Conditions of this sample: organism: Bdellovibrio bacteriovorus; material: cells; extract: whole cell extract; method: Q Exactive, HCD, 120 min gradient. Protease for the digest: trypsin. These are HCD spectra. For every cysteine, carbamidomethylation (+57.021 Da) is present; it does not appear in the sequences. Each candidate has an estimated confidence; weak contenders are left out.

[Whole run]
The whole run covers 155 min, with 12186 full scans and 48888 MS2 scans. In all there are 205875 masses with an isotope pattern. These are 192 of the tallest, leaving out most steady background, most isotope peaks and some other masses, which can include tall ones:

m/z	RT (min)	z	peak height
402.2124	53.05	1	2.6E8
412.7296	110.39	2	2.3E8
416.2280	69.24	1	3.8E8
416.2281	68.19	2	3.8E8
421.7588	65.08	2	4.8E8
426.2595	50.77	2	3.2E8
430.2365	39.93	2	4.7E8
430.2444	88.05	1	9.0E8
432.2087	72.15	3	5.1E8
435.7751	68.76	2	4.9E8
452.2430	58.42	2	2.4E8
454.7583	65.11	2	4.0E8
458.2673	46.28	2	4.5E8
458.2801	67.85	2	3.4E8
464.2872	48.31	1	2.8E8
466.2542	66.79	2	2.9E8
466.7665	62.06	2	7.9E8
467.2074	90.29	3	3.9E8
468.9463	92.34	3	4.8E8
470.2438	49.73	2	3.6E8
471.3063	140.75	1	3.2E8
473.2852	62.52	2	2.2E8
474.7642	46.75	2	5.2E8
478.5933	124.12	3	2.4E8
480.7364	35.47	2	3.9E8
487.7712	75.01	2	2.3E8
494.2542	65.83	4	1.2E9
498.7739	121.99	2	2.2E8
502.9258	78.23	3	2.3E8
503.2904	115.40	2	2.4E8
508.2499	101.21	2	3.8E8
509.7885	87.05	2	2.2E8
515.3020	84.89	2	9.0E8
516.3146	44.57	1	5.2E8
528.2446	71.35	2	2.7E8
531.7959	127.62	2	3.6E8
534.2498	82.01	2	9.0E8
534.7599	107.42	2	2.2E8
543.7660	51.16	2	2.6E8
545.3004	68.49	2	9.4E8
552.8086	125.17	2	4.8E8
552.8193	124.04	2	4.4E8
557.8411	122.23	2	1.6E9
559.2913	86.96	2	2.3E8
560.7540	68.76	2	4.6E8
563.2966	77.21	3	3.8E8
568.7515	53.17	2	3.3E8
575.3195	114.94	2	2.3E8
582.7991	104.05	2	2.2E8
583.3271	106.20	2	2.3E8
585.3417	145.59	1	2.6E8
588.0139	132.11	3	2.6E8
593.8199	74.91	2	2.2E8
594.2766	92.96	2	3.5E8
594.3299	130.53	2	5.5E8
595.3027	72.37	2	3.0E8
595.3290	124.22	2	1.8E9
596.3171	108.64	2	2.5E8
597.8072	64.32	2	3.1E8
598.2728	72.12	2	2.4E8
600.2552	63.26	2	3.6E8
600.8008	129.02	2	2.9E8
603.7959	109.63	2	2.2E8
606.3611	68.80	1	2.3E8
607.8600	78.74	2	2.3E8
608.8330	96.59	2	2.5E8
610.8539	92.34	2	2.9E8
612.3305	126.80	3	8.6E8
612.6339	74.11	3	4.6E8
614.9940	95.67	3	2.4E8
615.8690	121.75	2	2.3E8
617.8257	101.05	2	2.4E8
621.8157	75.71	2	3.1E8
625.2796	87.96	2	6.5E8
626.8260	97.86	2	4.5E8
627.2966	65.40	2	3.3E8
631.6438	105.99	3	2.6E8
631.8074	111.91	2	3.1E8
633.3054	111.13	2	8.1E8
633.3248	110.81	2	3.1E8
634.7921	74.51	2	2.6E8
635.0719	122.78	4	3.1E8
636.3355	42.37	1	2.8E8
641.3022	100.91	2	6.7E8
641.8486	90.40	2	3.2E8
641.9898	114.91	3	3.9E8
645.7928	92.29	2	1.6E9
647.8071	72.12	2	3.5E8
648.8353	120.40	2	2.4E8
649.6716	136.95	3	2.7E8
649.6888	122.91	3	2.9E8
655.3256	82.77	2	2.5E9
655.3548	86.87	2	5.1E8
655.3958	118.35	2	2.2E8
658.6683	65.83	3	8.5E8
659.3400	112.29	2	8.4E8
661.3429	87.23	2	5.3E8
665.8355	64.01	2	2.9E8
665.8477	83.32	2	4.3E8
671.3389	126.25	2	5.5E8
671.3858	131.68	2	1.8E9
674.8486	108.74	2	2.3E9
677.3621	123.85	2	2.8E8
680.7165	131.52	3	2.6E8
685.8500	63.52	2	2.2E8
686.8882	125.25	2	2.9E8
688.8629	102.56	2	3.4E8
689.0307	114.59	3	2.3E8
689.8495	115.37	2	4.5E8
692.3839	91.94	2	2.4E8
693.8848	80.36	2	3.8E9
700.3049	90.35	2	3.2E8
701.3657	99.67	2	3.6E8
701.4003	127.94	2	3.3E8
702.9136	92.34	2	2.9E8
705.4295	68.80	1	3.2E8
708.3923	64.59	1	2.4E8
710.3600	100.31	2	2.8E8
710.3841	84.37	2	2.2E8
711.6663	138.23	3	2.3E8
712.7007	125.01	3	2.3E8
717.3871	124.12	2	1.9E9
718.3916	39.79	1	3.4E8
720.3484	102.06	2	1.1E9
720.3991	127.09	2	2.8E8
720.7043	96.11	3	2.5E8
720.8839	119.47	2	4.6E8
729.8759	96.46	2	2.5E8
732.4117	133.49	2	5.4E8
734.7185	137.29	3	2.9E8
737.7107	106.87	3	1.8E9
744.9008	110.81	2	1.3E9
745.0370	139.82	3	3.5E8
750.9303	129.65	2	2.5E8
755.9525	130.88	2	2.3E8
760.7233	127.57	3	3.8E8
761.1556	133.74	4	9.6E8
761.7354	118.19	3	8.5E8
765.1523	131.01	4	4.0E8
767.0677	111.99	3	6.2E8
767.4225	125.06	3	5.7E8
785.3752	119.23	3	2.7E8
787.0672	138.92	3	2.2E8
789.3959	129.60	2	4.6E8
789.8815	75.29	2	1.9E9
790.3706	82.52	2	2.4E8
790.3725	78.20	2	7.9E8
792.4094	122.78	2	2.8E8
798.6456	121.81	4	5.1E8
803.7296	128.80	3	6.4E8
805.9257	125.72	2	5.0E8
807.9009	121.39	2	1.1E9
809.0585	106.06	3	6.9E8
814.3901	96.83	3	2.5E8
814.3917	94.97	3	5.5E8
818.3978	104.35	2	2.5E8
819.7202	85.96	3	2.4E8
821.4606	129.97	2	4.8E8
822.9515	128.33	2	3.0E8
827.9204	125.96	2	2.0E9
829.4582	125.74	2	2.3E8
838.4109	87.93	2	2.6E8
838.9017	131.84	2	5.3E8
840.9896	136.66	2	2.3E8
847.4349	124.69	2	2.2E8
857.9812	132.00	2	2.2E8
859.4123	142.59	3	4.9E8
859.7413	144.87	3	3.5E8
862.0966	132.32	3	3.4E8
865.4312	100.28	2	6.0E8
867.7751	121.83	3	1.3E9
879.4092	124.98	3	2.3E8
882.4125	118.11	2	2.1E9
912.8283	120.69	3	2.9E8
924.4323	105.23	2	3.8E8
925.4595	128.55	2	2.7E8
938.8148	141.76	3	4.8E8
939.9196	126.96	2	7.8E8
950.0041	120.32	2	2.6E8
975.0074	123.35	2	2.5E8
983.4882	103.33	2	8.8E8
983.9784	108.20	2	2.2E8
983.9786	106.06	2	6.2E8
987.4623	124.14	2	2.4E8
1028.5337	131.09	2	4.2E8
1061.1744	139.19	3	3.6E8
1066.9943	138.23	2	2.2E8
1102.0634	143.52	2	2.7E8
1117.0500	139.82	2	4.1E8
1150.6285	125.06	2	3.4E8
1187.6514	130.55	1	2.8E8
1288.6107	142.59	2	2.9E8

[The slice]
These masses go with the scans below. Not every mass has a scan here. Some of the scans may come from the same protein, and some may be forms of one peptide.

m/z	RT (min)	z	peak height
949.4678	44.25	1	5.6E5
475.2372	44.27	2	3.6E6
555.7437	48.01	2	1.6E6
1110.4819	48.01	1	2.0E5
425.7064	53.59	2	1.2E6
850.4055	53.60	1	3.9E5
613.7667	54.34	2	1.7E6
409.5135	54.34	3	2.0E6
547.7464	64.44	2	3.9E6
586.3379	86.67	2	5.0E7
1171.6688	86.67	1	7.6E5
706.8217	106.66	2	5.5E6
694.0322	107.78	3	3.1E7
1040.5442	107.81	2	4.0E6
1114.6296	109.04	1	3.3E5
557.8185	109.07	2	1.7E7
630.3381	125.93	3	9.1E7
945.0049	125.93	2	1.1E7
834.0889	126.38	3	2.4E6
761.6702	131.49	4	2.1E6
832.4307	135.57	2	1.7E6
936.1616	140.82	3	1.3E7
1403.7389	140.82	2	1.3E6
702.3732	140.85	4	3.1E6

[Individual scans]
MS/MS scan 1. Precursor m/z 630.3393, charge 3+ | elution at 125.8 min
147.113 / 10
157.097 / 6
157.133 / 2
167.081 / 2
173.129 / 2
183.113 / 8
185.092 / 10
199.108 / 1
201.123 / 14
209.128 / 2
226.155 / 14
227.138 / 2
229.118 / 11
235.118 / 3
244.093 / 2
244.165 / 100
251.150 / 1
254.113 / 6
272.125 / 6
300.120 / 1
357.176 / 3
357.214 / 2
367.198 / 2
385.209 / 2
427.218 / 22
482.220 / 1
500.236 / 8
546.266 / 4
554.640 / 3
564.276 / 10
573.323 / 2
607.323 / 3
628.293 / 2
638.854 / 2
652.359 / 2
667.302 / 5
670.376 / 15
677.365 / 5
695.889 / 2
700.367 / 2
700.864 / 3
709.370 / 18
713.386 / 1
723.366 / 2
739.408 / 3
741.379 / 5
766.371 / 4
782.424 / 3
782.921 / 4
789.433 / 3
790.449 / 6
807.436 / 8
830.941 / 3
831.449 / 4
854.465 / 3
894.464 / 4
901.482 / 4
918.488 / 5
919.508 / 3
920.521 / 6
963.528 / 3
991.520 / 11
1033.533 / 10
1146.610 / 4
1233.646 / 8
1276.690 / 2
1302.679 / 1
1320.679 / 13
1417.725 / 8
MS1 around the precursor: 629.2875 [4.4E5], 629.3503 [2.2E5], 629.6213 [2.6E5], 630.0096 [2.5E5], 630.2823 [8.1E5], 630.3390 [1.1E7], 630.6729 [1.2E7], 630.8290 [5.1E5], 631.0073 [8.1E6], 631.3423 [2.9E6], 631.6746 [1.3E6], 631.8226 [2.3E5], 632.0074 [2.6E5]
Peaks accounted for: 147.11 is y1 +K, 244.17 is y2 +P, 573.32 is y5 +TLD, 670.38 is y6 +P, 807.44 is y7 +H, 920.52 is y8 +L, 1276.69 is y11 +DQL, 638.85 is y11(2+), 782.42 is y14(2+) +SSL, 830.94 is y15(2+) +P, 229.12 is b2 +LD, 500.24 is b5 +PSS, 1417.73 is b13, 709.37 is b13(2+), 226.16 is y2-18, 227.14 is y2-17, 789.43 is y7-18, 482.22 is b5-18, 700.37 is b13-18(2+), 201.12 is a2, 157.10 is int PS-28, 167.08 is int PS-18, 185.09 is int PS, 199.11 is int PT, 235.12 is int HP, 244.09 is int DQ, 251.15 is int LH, 254.11 is int PSS-18, 272.13 is int PSS, 300.12 is int DPS, 357.18 is int LDQ, 385.21 is int PSSL, 427.22 is int PTLD, 628.29 is int PSSLDQ, 700.86 is b13-18(2+) 13C, 782.92 is y14(2+) 13C, 831.45 is y15(2+) 13C
Top candidate: LDPSSLDQLLHPTLDPK (prob. 99%)
Protein: Pyruvate, phosphate dikinase (ppdK, Q6MNT6)

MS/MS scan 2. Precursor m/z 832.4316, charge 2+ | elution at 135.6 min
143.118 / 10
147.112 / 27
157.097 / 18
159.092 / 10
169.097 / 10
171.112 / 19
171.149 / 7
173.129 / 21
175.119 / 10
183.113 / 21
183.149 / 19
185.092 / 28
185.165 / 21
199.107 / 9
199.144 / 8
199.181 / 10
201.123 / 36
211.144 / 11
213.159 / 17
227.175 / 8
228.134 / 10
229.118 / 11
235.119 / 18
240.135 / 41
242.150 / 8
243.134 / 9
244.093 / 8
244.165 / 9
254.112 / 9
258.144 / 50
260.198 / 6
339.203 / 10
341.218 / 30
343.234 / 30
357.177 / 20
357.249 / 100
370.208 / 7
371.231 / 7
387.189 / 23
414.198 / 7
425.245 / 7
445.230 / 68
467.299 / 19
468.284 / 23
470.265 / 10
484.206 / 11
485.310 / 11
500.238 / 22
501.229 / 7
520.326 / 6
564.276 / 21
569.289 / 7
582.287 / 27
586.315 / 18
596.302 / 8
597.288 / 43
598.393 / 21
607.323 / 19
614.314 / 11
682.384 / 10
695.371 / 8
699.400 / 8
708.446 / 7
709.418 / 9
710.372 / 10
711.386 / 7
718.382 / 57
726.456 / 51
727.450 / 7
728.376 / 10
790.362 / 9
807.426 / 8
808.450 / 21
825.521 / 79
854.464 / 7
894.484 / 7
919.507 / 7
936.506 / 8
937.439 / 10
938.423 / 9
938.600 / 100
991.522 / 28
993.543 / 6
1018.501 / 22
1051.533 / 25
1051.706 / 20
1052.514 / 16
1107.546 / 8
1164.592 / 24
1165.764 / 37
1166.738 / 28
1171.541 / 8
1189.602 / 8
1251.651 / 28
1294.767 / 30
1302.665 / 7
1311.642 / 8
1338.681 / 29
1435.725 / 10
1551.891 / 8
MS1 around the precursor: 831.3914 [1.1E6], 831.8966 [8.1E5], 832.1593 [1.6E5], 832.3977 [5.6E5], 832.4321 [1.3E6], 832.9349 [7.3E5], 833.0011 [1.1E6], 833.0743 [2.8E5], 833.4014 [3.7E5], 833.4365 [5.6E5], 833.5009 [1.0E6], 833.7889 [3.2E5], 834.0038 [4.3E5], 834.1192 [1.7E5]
Relative to scan 1, this peptide measures about 225.15 Da lighter. The peaks in common include scan 1's b2 and b5. Moved by the same mass, divided by the ion's charge: that scan's y6 to 445.23 (y4 here), y7 to 582.29 (y5 here), y8 to 695.37 (y6 here), y11 to 1051.53 (y9 here), y15(2+) to 718.38 (y13(2+) here).
Peaks accounted for: 445.23 is y4, 582.29 is y5 +H, 695.37 is y6 +L, 808.45 is y7 +L, 936.51 is y8 +Q, 1051.53 is y9 +D, 1251.65 is y11 +SL, 1338.68 is y12 +S, 1435.73 is y13 +P, 718.38 is y13(2+), 229.12 is b2 +LD, 500.24 is b5 +PSS, 564.28 is y5-18, 201.12 is a2
Top candidate: LDPSSLDQLLHPTLD (prob. 99%)
Protein: Pyruvate, phosphate dikinase (ppdK, Q6MNT6)

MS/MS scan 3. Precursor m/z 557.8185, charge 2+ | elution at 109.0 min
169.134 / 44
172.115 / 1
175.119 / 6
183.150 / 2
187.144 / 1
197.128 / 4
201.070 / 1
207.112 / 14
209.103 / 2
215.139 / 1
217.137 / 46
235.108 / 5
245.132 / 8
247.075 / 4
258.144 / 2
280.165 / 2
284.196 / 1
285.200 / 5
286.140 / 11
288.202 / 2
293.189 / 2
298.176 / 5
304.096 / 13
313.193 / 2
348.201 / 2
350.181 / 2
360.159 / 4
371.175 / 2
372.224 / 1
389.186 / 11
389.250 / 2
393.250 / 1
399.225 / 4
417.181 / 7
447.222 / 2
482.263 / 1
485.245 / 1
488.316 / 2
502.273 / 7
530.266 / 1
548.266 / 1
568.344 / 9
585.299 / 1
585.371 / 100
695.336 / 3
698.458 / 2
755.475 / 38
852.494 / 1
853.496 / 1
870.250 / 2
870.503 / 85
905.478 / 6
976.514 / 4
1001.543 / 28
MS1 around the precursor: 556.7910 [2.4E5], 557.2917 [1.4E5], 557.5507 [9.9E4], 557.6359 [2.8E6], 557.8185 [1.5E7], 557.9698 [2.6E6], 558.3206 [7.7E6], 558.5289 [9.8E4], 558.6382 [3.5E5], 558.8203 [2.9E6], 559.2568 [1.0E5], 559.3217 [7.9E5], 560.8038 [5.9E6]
Peaks accounted for: 175.12 is y1 +R, 288.20 is y2 +I, 389.25 is y3 +T, 488.32 is y4 +V, 585.37 is y5 +P, 293.19 is y5(2+), 698.46 is y6 +L, 755.48 is y7 +G, 870.50 is y8 +D, 1001.54 is y9 +M, 245.13 is b2 +IM, 360.16 is b3 +D, 417.18 is b4 +G, 530.27 is b5 +L, 372.22 is y3-17, 568.34 is y5-17, 852.49 is y8-18, 217.14 is a2, 389.19 is a4, 502.27 is a5, 169.13 is int PV-28, 187.14 is int TI-28, 197.13 is int PV, 215.14 is int TI, 247.08 is int MD, 280.17 is int PVT-18, 286.14 is int DGL, 298.18 is int PVT, 304.10 is int MDG, 853.50 is y8-18 13C
Top candidate: IMDGLPVTIR (prob. 99%)
Protein: Pyruvate, phosphate dikinase (ppdK, Q6MNT6)
Looks chimeric with: SFIPLHAPIFTGNEK, charge 3, m/z 557.64; its peaks: 235.11 is b2, 447.22 is y4, 548.27 is y5, 695.34 is y6, 905.48 is y8, 976.51 is y9

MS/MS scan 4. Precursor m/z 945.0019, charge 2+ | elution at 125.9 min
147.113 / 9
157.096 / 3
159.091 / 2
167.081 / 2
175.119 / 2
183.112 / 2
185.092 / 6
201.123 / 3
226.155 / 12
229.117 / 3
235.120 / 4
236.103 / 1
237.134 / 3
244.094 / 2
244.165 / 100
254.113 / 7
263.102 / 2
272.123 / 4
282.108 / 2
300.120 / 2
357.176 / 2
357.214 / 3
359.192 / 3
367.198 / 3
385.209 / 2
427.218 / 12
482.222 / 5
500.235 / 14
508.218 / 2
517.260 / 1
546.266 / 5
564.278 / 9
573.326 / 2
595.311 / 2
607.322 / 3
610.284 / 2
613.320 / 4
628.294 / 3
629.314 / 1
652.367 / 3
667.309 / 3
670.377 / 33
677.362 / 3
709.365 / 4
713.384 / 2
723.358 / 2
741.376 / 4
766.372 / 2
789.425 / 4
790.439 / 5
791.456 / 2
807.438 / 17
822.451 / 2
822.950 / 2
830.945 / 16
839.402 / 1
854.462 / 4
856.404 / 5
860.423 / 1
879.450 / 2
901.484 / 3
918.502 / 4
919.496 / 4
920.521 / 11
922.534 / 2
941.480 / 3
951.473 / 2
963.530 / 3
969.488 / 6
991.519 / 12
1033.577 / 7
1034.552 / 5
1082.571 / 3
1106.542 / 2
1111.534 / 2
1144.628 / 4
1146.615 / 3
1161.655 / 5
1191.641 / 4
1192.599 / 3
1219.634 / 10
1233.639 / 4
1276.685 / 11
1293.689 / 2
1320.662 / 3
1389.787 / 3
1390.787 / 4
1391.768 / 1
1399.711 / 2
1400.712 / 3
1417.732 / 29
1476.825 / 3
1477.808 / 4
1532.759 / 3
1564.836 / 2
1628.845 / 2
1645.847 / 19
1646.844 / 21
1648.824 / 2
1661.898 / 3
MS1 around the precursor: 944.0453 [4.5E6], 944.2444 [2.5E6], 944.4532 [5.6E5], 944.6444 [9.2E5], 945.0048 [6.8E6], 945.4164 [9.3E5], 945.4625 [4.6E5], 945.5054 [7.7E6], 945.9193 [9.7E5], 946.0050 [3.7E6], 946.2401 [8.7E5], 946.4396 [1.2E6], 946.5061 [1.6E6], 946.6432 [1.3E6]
The same neutral mass as scan 1, at another charge and at about the same time. Recurring here: scan 1's y1, y2, y5, y6, y7, y8, y11 and y15(2+).
Peaks accounted for: 147.11 is y1 +K, 244.17 is y2 +P, 359.19 is y3 +D, 573.33 is y5 +TL, 670.38 is y6 +P, 807.44 is y7 +H, 920.52 is y8 +L, 1161.66 is y10 +QL, 1276.69 is y11 +D, 1389.79 is y12 +L, 830.95 is y15(2+) +PSS, 229.12 is b2 +LD, 500.24 is b5 +PSS, 613.32 is b6 +L, 856.40 is b8 +DQ, 969.49 is b9 +L, 1082.57 is b10 +L, 1219.63 is b11 +H, 1417.73 is b13 +PT, 709.37 is b13(2+), 1645.85 is b15 +LD, 226.16 is y2-18, 652.37 is y6-18, 789.43 is y7-18, 1144.63 is y10-17, 879.45 is y16-18(2+), 482.22 is b5-18, 595.31 is b6-18, 951.47 is b9-18, 1399.71 is b13-18, 1400.71 is b13-17, 201.12 is a2, 1191.64 is a11, 157.10 is int PS-28, 167.08 is int PS-18, 185.09 is int PS, 235.12 is int HP, 244.09 is int DQ, 254.11 is int PSS-18, 272.12 is int PSS, 282.11 is int DPS-18, 300.12 is int DPS, 357.18 is int LDQ, 385.21 is int PSSL, 427.22 is int PTLD, 628.29 is int PSSLDQ, 1390.79 is y12 13C, 1646.84 is b15 13C
Top candidate: LDPSSLDQLLHPTLDPK (prob. 99%)
Protein: Pyruvate, phosphate dikinase (ppdK, Q6MNT6)

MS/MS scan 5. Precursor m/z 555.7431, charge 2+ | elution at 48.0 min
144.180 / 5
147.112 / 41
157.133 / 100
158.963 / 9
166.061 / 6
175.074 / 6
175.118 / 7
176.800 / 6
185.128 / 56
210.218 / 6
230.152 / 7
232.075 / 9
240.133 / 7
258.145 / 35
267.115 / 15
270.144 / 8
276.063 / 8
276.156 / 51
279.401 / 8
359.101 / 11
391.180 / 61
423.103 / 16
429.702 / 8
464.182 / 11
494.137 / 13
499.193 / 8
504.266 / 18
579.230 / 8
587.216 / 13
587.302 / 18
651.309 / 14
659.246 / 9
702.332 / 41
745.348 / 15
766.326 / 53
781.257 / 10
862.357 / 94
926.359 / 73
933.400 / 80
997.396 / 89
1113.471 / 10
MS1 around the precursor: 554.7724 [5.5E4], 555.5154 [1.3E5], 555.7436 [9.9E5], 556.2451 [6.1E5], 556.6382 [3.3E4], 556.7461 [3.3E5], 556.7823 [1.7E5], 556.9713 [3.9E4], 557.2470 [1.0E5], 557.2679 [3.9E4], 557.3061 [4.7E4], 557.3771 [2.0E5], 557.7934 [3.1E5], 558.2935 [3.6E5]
Peaks accounted for: 147.11 is y1 +K, 276.16 is y2 +E, 391.18 is y3 +D, 504.27 is y4 +I, 651.31 is y5 +M[Oxidation], 766.33 is y6 +D, 926.36 is y7 +C, 997.40 is y8 +A, 185.13 is b2 +IA, 258.15 is y2-18, 587.30 is y5-64, 702.33 is y6-64, 862.36 is y7-64, 933.40 is y8-64, 157.13 is a2, 232.08 is int AC, 276.06 is int CD, 494.14 is int ACDM[Oxidation]
Top candidate: IACDM[Oxidation]IDEK (prob. 99%)
Protein: Pyruvate, phosphate dikinase (ppdK, Q6MNT6)

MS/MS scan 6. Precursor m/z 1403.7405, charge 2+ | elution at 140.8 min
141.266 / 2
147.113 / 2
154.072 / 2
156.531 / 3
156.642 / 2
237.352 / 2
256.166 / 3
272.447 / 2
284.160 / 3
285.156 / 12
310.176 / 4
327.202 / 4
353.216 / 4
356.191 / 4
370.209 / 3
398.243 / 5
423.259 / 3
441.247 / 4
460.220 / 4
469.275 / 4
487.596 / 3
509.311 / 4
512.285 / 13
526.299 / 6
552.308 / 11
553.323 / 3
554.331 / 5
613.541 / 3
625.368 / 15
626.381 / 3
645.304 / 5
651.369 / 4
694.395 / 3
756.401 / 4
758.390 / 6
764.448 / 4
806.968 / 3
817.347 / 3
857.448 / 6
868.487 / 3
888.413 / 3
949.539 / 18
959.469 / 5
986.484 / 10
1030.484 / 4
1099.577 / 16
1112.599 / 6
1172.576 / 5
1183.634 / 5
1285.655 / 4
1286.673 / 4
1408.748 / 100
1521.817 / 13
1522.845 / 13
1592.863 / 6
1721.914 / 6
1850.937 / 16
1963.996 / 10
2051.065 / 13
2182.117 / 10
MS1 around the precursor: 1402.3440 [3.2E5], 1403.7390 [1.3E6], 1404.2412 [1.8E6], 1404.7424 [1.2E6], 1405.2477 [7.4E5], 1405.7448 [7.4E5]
Peaks accounted for: 147.11 is y1 +K, 310.18 is y2 +Y, 423.26 is y3 +I, 552.31 is y4 +E, 651.37 is y5 +V, 764.45 is y6 +L, 949.54 is y8 +GQ, 1112.60 is y9 +Y, 1183.63 is y10 +A, 1408.75 is y12 +PQ, 1521.82 is y13 +L, 1592.86 is y14 +A, 1721.91 is y15 +E, 1850.94 is y16 +E, 2051.07 is y18 +SL, 2182.12 is y19 +M, 256.17 is b3 +IAA, 327.20 is b4 +A, 398.24 is b5 +A, 469.28 is b6 +A, 526.30 is b7 +G, 625.37 is b8 +V, 756.40 is b9 +M, 1285.66 is b14, 285.16 is int AAAA, 460.22 is int PQAY, 645.30 is int PQAYGQ
Top candidate: IAAAAAGVMSLEEALPQAYGQLVEIYK (prob. 99%)
Protein: Pyruvate, phosphate dikinase (ppdK, Q6MNT6)

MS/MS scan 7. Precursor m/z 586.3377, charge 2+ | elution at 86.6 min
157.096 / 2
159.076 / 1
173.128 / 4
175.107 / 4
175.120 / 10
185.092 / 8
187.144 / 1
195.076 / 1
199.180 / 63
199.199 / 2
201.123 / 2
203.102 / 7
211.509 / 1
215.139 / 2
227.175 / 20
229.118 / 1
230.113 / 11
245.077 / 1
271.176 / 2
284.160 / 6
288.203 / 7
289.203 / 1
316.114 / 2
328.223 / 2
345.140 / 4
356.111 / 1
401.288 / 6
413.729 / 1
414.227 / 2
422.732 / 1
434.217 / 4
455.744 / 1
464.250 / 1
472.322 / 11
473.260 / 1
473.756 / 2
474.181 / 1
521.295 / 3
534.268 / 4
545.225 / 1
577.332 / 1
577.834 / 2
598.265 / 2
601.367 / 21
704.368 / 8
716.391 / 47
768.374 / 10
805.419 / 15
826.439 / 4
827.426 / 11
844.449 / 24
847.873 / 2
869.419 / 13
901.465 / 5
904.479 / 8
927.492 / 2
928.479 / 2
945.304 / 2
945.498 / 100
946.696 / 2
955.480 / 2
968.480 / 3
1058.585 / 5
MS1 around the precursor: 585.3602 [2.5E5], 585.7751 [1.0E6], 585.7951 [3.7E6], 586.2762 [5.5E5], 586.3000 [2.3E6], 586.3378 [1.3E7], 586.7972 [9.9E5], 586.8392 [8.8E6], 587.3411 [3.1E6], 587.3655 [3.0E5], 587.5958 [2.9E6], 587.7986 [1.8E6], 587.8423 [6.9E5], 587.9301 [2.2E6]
Peaks accounted for: 175.12 is y1 +R, 288.20 is y2 +L, 401.29 is y3 +I, 472.32 is y4 +A, 601.37 is y5 +E, 716.39 is y6 +D, 844.45 is y7 +Q, 422.73 is y7(2+), 945.50 is y8 +T, 473.26 is y8(2+), 1058.59 is y9 +I, 227.18 is b2 +LI, 328.22 is b3 +T, 271.18 is y2-17, 826.44 is y7-18, 827.43 is y7-17, 413.73 is y7-18(2+), 927.49 is y8-18, 928.48 is y8-17, 464.25 is y8-18(2+), 199.18 is a2, 577.33 is p-18(2+), 577.83 is p-17(2+), 187.14 is int IT-28, 215.14 is int IT, 230.11 is int TQ, 245.08 is int DE, 316.11 is int DEA, 345.14 is int TQD, 474.18 is int TQDE
Top candidate: LITQDEAILR (prob. 99%)
Protein: Pyruvate, phosphate dikinase (ppdK, Q6MNT6)

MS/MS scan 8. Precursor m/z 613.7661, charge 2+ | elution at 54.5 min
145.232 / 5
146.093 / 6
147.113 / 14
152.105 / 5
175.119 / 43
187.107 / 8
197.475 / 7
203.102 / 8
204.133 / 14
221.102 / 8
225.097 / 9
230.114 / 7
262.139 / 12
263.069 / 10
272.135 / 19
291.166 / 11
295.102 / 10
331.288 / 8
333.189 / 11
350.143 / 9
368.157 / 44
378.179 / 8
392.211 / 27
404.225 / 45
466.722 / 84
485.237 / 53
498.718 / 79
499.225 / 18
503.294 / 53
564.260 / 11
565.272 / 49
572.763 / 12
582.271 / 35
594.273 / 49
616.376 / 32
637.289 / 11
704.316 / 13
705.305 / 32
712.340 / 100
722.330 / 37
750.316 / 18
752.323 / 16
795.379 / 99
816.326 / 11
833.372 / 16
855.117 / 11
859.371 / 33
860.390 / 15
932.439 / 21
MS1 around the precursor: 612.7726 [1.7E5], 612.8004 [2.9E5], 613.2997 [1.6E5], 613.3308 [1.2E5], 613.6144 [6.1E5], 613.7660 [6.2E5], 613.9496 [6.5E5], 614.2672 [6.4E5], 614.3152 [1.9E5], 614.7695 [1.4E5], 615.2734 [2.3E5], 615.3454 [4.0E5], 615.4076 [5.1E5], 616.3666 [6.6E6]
Peaks accounted for: 175.12 is y1 +R, 565.27 is y5, 712.34 is y6 +F, 859.37 is y7 +M[Oxidation], 498.72 is y8(2+) +H, 368.16 is b3 +TEH, 272.14 is y2-18, 795.38 is y7-64, 932.44 is y8-64, 466.72 is y8-64(2+), 350.14 is b3-18, 203.10 is a2
Top candidate: TEHM[Oxidation]FFGADR (prob. 99%)
Protein: Pyruvate, phosphate dikinase (ppdK, Q6MNT6)

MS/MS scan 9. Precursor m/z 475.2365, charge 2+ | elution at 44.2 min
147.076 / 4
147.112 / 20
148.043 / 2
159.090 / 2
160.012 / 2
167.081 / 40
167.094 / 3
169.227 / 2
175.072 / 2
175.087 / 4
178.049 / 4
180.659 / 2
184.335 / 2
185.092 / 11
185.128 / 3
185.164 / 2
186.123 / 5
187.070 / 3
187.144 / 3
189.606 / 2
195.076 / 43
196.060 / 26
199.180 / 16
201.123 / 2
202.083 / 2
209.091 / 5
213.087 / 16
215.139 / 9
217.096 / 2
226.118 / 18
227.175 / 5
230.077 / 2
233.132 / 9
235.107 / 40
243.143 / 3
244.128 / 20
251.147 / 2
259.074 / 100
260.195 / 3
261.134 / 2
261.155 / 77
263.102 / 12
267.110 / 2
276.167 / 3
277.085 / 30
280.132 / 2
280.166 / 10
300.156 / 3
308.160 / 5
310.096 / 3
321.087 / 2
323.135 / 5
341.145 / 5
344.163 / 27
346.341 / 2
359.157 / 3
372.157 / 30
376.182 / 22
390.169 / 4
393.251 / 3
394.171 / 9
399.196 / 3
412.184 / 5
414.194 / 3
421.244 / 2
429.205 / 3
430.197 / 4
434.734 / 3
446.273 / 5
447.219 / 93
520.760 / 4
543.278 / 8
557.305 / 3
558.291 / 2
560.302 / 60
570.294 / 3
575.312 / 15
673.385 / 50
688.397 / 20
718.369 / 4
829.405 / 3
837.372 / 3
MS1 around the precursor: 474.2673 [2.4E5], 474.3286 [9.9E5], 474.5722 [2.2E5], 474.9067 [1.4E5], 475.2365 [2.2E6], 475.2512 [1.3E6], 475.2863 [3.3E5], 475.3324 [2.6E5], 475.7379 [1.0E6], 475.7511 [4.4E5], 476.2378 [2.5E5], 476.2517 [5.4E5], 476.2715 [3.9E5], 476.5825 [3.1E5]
Peaks accounted for: 147.11 is y1 +K, 261.16 is y2 +N, 376.18 is y3 +D, 447.22 is y4 +A, 560.30 is y5 +I, 673.39 is y6 +I, 277.09 is b2 +EM[Oxidation], 390.17 is b3 +I, 243.14 is y2-18, 244.13 is y2-17, 359.16 is y3-17, 429.21 is y4-18, 430.20 is y4-17, 543.28 is y5-17, 213.09 is b2-64, 259.07 is b2-18, 372.16 is b3-18, 185.13 is int IA, 187.07 is int AD, 199.18 is int II-28, 202.08 is int DN-28, 227.18 is int II, 230.08 is int DN, 300.16 is int IAD
Top candidate: EM[Oxidation]IIADNK (prob. 99%)
Protein: Pyruvate, phosphate dikinase (ppdK, Q6MNT6)

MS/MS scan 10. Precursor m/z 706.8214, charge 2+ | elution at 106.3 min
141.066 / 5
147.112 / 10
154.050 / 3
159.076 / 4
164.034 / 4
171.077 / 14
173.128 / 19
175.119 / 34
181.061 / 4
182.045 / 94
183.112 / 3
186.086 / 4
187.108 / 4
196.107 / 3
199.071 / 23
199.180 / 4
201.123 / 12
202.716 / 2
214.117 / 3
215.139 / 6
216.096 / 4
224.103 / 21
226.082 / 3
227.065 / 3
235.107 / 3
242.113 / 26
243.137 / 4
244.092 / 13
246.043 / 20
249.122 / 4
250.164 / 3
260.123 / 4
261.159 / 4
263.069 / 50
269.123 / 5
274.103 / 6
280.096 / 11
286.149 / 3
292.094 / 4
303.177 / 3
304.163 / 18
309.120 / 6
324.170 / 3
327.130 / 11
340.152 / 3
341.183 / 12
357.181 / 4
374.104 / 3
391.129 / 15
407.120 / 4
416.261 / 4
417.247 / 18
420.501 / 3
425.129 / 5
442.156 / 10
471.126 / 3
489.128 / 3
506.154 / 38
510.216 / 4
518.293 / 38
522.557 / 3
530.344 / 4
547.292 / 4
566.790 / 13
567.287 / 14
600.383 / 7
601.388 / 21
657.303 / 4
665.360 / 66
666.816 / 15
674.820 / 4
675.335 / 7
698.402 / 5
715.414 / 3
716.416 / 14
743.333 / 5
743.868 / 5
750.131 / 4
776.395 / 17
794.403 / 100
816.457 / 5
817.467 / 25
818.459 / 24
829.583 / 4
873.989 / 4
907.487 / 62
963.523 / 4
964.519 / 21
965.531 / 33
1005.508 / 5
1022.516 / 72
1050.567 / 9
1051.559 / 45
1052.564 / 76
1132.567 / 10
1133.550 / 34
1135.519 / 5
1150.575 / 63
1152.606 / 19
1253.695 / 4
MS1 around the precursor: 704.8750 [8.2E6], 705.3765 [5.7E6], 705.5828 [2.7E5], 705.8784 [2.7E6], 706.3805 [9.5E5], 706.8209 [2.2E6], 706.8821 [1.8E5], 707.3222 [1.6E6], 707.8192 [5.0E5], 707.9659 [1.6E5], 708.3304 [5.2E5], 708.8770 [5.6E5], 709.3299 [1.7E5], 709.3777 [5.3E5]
Peaks accounted for: 175.12 is y1 +R, 304.16 is y2 +E, 417.25 is y3 +I, 518.29 is y4 +T, 665.36 is y5 +F, 794.40 is y6 +E, 907.49 is y7 +I, 1022.52 is y8 +D, 1150.58 is y9 +Q, 263.07 is b2 +DM[Oxidation], 391.13 is b3 +Q, 506.15 is b4 +D, 286.15 is y2-18, 776.40 is y6-18, 1132.57 is y9-18, 1133.55 is y9-17, 566.79 is y9-18(2+), 199.07 is b2-64, 327.13 is b3-64, 374.10 is b3-17, 442.16 is b4-64, 489.13 is b4-17, 674.82 is p-64(2+), 215.14 is int TI, 216.10 is int QD-28, 244.09 is int QD, 249.12 is int FT, 567.29 is y9-18(2+) 13C
Top candidate: DM[Oxidation]QDIEFTIER (prob. 99%)
Protein: Pyruvate, phosphate dikinase (ppdK, Q6MNT6)

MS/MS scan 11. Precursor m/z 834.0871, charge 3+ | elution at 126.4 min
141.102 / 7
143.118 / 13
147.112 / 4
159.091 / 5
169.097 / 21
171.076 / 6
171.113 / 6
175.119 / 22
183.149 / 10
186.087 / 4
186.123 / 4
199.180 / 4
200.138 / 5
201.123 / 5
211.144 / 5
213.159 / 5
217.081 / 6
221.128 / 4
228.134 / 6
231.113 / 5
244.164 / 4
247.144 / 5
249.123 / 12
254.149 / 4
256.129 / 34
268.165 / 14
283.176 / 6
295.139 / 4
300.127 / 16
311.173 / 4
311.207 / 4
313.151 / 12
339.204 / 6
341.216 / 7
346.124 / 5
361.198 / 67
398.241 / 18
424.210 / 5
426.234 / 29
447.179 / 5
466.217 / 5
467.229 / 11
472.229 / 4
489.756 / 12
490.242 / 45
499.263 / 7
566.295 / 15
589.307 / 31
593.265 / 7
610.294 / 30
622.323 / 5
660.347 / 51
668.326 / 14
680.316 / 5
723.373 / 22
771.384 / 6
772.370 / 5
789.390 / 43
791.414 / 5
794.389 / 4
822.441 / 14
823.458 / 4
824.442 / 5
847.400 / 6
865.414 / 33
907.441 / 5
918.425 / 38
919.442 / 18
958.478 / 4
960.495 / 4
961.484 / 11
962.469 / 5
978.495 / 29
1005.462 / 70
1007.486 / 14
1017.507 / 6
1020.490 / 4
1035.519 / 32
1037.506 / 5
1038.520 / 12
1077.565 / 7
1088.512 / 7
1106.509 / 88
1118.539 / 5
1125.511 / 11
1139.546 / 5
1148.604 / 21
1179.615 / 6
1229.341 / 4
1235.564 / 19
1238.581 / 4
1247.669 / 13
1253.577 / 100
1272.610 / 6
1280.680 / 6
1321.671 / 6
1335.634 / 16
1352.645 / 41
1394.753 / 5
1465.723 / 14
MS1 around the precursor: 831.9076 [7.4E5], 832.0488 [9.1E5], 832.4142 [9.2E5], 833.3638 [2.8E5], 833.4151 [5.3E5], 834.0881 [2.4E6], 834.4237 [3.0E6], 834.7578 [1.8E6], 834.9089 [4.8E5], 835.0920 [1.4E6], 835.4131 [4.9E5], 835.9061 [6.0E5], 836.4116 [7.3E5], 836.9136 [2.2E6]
Peaks accounted for: 175.12 is y1 +R, 361.20 is y2 +W, 490.24 is y3 +E, 589.31 is y4 +V, 660.35 is y5 +A, 789.39 is y6 +E, 918.43 is y7 +E, 1005.46 is y8 +S, 1106.51 is y9 +T, 1253.58 is y10 +F, 1352.65 is y11 +V, 1465.72 is y12 +I, 171.11 is b2 +GL, 268.17 is b3 +P, 339.20 is b4 +A, 426.23 is b5 +S, 1035.52 is b12, 1148.60 is b13 +I, 1247.67 is b14 +V, 1394.75 is b15 +F, 472.23 is y3-18, 771.38 is y6-18, 772.37 is y6-17, 1088.51 is y9-18, 1235.56 is y10-18, 1335.63 is y11-17, 1017.51 is b12-18, 143.12 is a2, 311.21 is a4, 398.24 is a5, 141.10 is int PA-28, 169.10 is int PA, 183.15 is int LP-28, 186.09 is int GQ, 211.14 is int LP, 213.16 is int IV, 217.08 is int SE, 221.13 is int FT-28, 231.11 is int FT-18, 247.14 is int VF, 249.12 is int FT, 256.13 is int PAS, 311.17 is int PGGV, 313.15 is int ASPG, 341.22 is int QIV, 346.12 is int SEE, 159.09 is imm W
Top candidate: GLPASPGGVNGQIVFTSEEAVEWR (prob. 99%)
Protein: Pyruvate, phosphate dikinase (ppdK, Q6MNT6)

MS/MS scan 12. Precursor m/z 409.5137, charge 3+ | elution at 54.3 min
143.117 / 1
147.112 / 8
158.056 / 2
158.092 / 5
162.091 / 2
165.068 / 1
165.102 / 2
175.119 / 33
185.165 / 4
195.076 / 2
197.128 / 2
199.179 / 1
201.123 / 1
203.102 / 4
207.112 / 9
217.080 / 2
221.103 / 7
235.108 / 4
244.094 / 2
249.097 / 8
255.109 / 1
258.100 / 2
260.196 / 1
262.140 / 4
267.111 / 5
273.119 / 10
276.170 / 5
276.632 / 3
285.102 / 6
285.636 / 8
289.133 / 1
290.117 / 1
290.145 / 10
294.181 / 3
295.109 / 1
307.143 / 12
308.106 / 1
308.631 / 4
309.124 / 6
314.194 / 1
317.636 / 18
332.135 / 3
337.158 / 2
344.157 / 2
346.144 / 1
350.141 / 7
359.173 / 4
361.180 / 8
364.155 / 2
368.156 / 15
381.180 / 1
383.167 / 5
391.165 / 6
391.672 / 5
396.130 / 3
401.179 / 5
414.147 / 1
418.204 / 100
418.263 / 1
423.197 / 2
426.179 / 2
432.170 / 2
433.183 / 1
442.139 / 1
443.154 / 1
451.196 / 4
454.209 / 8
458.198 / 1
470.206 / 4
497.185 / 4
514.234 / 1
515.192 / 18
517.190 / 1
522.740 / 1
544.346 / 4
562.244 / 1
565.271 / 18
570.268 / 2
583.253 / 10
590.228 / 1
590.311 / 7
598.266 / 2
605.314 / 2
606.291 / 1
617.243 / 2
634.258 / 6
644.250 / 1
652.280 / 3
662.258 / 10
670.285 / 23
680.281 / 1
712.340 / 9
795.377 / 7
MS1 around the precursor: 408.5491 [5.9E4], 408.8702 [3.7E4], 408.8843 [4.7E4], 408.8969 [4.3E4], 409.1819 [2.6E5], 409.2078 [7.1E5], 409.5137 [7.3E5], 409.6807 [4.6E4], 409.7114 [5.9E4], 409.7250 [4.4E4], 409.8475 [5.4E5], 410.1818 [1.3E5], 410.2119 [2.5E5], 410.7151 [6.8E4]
Same neutral mass as scan 8, at another charge and at about the same time. The peaks in common include scan 8's b3, y1, y5 and y6.
Peaks accounted for: 175.12 is y1 +R, 290.15 is y2 +D, 361.18 is y3 +A, 418.20 is y4 +G, 565.27 is y5 +F, 712.34 is y6 +F, 368.16 is b3 +TEH, 515.19 is b4 +M[Oxidation], 258.10 is b4(2+), 662.26 is b5 +F, 158.09 is y1-17, 273.12 is y2-17, 344.16 is y3-17, 401.18 is y4-17, 795.38 is y7-64, 350.14 is b3-18, 451.20 is b4-64, 497.19 is b4-18, 249.10 is b4-18(2+), 644.25 is b5-18, 203.10 is a2, 244.09 is int GAD, 285.10 is int HM[Oxidation], 295.11 is int M[Oxidation]F, 396.13 is int EHM[Oxidation]-18, 414.15 is int EHM[Oxidation], 432.17 is int HM[Oxidation]F
Top candidate: TEHM[Oxidation]FFGADR (prob. 99%)
Protein: Pyruvate, phosphate dikinase (ppdK, Q6MNT6)

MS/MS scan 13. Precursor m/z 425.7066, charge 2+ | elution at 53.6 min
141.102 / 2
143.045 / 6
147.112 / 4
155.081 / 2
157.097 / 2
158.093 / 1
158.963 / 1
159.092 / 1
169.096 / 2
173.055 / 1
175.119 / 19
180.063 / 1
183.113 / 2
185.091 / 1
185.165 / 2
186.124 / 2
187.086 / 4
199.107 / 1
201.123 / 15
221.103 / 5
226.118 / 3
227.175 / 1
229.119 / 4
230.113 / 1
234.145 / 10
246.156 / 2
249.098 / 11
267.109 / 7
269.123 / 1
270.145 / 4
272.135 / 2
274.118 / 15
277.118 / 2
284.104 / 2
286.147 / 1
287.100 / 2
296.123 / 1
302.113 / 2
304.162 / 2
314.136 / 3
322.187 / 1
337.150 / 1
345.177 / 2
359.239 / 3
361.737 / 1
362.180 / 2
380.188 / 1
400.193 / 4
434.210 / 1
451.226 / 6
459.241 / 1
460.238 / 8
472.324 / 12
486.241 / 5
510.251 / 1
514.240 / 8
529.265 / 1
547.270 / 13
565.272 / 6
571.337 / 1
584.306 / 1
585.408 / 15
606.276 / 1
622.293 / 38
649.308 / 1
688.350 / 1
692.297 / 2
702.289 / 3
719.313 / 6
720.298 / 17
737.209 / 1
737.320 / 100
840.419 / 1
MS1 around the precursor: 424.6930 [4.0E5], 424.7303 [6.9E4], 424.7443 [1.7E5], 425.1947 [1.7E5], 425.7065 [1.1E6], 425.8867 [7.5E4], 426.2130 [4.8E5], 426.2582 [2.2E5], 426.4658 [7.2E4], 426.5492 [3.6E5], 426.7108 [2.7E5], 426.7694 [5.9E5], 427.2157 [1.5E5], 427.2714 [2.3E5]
Peaks accounted for: 175.12 is y1 +R, 304.16 is y2 +E, 451.23 is y3 +F, 565.27 is y4 +N, 622.29 is y5 +G, 737.32 is y6 +D, 229.12 is b2 +LD, 158.09 is y1-17, 286.15 is y2-18, 719.31 is y6-18, 720.30 is y6-17, 201.12 is a2, 173.06 is int DG, 277.12 is int FE, 287.10 is int DGN
Top candidate: LDGNFER (prob. 99%)
Protein: Pyruvate, phosphate dikinase (ppdK, Q6MNT6)

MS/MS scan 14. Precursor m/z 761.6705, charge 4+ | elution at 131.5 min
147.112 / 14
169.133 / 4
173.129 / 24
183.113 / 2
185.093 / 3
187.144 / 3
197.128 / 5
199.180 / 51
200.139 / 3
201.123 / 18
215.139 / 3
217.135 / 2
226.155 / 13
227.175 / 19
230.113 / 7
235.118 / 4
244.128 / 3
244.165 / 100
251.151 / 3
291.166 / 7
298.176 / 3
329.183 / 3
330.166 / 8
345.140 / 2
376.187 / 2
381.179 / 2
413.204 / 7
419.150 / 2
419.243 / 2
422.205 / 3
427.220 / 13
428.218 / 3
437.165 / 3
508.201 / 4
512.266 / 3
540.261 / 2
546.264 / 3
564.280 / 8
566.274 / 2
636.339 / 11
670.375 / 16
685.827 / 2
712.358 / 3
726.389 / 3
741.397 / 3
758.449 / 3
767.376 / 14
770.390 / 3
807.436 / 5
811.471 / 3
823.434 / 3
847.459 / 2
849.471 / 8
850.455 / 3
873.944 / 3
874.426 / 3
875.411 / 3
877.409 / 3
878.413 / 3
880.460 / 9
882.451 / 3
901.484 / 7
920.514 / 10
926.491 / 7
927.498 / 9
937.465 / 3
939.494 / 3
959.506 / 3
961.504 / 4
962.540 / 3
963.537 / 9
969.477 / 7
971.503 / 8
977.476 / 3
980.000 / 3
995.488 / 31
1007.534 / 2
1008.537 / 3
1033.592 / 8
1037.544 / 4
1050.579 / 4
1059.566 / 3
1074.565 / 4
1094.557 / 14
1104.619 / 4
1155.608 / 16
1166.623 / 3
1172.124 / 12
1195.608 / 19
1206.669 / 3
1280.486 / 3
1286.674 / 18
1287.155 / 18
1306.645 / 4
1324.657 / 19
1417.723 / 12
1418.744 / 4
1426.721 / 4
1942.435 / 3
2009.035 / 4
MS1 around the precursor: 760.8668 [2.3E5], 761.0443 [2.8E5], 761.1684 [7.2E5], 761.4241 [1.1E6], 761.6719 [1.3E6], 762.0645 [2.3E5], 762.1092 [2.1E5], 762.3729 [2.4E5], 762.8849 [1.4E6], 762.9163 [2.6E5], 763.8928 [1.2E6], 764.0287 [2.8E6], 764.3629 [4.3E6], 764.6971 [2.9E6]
Peaks accounted for: 147.11 is y1 +K, 244.17 is y2 +P, 670.38 is y6, 807.44 is y7 +H, 920.51 is y8 +L, 1033.59 is y9 +L, 227.18 is b2 +LI, 2009.04 is b18, 226.16 is y2-18, 199.18 is a2, 330.17 is int TLD, 345.14 is int TQD, 413.20 is int LDPS, 427.22 is int PTLD
Top candidate: LITQDEAILRLDPSSLDQLLHPTLDPK as its M+2 isotope (prob. 90%)
Protein: Pyruvate, phosphate dikinase (ppdK, Q6MNT6)

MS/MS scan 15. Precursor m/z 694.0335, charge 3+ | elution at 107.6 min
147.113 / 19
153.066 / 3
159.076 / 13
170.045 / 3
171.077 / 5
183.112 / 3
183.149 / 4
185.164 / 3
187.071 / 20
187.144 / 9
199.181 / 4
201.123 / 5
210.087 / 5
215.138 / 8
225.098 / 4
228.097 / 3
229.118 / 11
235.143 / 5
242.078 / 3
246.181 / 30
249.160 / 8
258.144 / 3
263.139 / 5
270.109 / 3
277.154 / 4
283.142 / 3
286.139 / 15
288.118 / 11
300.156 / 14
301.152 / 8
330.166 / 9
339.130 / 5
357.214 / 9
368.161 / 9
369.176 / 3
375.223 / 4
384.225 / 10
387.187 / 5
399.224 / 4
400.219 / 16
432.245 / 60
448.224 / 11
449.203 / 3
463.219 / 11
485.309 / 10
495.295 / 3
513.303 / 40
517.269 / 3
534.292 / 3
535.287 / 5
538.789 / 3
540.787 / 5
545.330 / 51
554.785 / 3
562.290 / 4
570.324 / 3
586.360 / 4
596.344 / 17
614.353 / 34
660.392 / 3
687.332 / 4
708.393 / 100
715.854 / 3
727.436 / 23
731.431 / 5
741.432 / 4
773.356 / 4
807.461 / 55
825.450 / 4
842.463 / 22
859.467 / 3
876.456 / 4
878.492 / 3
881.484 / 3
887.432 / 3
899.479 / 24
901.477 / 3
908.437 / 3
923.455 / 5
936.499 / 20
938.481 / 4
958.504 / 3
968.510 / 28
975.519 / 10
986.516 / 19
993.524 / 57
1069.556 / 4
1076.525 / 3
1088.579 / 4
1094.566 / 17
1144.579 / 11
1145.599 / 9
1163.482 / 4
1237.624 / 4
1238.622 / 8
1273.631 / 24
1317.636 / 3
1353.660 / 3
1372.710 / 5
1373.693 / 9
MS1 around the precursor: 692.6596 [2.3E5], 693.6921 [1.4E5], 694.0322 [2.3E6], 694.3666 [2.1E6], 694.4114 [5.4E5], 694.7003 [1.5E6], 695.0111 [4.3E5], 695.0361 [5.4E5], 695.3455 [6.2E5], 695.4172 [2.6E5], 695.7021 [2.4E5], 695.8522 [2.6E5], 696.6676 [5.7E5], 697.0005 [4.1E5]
Peaks accounted for: 147.11 is y1 +K, 246.18 is y2 +V, 375.22 is y3 +E, 432.25 is y4 +G, 545.33 is y5 +L, 708.39 is y6 +Y, 807.46 is y7 +V, 936.50 is y8 +E, 993.52 is y9 +G, 1094.57 is y10 +T, 1238.62 is y12 +GS, 1353.66 is y13 +D, 301.15 is b3 +KGD, 400.22 is b4 +V, 513.30 is b5 +I, 614.35 is b6 +T, 727.44 is b7 +L, 842.46 is b8 +D, 899.48 is b9 +G, 986.52 is b10 +S, 1144.58 is b12 +TG, 1273.63 is b13 +E, 357.21 is y3-18, 975.52 is y9-18, 538.79 is y10-18(2+), 283.14 is b3-18, 495.30 is b5-18, 596.34 is b6-18, 968.51 is b10-18, 1069.56 is b11-18, 485.31 is a5, 586.36 is a6, 159.08 is int TG, 187.07 is int GE, 187.14 is int IT-28, 201.12 is int LD-28, 215.14 is int IT, 229.12 is int LD, 235.14 is int VY-28, 249.16 is int YL-28, 263.14 is int VY, 270.11 is int TGE-18, 277.15 is int YL, 286.14 is int LDG, 288.12 is int TGE, 300.16 is int LGE, 330.17 is int TLD, 387.19 is int TLDG, 399.22 is int LGEV, 449.20 is int GEVY, 463.22 is int YLGE
Top candidate: KGDVITLDGSTGEVYLGEVK (prob. 99%)
Protein: Pyruvate, phosphate dikinase (ppdK, Q6MNT6)

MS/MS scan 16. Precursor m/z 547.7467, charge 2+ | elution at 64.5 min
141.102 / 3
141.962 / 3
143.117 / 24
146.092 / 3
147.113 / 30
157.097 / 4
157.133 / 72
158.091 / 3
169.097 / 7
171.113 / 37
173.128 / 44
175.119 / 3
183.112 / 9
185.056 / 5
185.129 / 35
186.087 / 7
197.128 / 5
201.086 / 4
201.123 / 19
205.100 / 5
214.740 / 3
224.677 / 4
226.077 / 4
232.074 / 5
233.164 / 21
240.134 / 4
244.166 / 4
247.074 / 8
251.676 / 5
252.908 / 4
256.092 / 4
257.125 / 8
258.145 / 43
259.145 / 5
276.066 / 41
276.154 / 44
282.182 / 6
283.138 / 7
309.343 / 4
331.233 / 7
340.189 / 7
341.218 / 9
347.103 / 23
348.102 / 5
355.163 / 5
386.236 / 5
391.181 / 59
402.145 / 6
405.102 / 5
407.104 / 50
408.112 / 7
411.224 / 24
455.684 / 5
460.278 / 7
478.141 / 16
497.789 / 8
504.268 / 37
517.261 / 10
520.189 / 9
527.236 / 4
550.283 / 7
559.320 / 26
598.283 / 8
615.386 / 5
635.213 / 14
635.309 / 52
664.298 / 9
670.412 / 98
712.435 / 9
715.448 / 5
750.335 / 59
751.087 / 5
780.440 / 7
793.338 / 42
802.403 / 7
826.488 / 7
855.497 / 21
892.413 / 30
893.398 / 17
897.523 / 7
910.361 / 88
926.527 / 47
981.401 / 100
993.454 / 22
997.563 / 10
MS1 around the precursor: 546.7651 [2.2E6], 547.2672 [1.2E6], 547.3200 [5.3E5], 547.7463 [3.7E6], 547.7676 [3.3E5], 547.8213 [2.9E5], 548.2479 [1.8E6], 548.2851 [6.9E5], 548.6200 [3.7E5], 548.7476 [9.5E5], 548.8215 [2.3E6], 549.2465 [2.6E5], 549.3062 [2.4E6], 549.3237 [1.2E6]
Against scan 5, the neutral mass is about 15.99 Da lighter. Recurring here: that scan's b2, y1, y2, y3 and y4. Shifted by that mass: scan 5's y5 to 635.31, y6 to 750.34, y7 to 910.36, y8 to 981.40.
Peaks accounted for: 147.11 is y1 +K, 276.15 is y2 +E, 391.18 is y3 +D, 504.27 is y4 +I, 635.31 is y5 +M, 750.34 is y6 +D, 910.36 is y7 +C, 455.68 is y7(2+), 981.40 is y8 +A, 185.13 is b2 +IA, 258.15 is y2-18, 157.13 is a2, 232.07 is int AC, 247.07 is int DM, 276.07 is int CD, 347.10 is int ACD, 407.10 is int CDM, 478.14 is int ACDM, 520.19 is int CDMI
Top candidate: IACDMIDEK (prob. 99%)
Protein: Pyruvate, phosphate dikinase (ppdK, Q6MNT6)
Looks chimeric with: VTVEDCLEK, charge 2, m/z 546.77; its peaks: 201.12 is b2, 664.30 is y5, 793.34 is y6, 892.41 is y7, 993.45 is y8

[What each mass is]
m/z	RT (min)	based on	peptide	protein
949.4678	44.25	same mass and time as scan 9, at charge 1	EM[Oxidation]IIADNK	ppdK
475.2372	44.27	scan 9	EM[Oxidation]IIADNK	ppdK
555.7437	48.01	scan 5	IACDM[Oxidation]IDEK	ppdK
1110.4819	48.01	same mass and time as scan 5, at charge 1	IACDM[Oxidation]IDEK	ppdK
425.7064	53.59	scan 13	LDGNFER	ppdK
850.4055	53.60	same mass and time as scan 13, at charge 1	LDGNFER	ppdK
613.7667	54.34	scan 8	TEHM[Oxidation]FFGADR	ppdK
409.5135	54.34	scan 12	TEHM[Oxidation]FFGADR	ppdK
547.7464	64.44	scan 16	IACDMIDEK	ppdK
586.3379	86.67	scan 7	LITQDEAILR	ppdK
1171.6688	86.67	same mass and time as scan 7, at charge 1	LITQDEAILR	ppdK
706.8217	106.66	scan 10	DM[Oxidation]QDIEFTIER	ppdK
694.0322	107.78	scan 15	KGDVITLDGSTGEVYLGEVK	ppdK
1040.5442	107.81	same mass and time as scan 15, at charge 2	KGDVITLDGSTGEVYLGEVK	ppdK
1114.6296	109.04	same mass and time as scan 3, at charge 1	IMDGLPVTIR	ppdK
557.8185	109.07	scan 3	IMDGLPVTIR	ppdK
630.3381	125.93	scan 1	LDPSSLDQLLHPTLDPK	ppdK
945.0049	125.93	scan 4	LDPSSLDQLLHPTLDPK	ppdK
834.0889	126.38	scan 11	GLPASPGGVNGQIVFTSEEAVEWR	ppdK
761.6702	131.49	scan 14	LITQDEAILRLDPSSLDQLLHPTLDPK as its M+2 isotope	ppdK
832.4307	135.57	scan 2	LDPSSLDQLLHPTLD	ppdK
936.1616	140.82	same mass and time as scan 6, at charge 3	IAAAAAGVMSLEEALPQAYGQLVEIYK	ppdK
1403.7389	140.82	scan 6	IAAAAAGVMSLEEALPQAYGQLVEIYK	ppdK
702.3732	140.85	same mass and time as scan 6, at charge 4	IAAAAAGVMSLEEALPQAYGQLVEIYK	ppdK

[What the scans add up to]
- Scans 1, 2, 3, 4, 5, 6, 7, 8, 9, 10, 11, 12, 13, 14, 15 and 16: 13 peptides of Pyruvate, phosphate dikinase (ppdK, Q6MNT6). These scans cover residues 313-339, 347-357, 378-413, 422-445, 519-538, 544-550, 589-598, 604-611 and 635-644 of its 903 residues.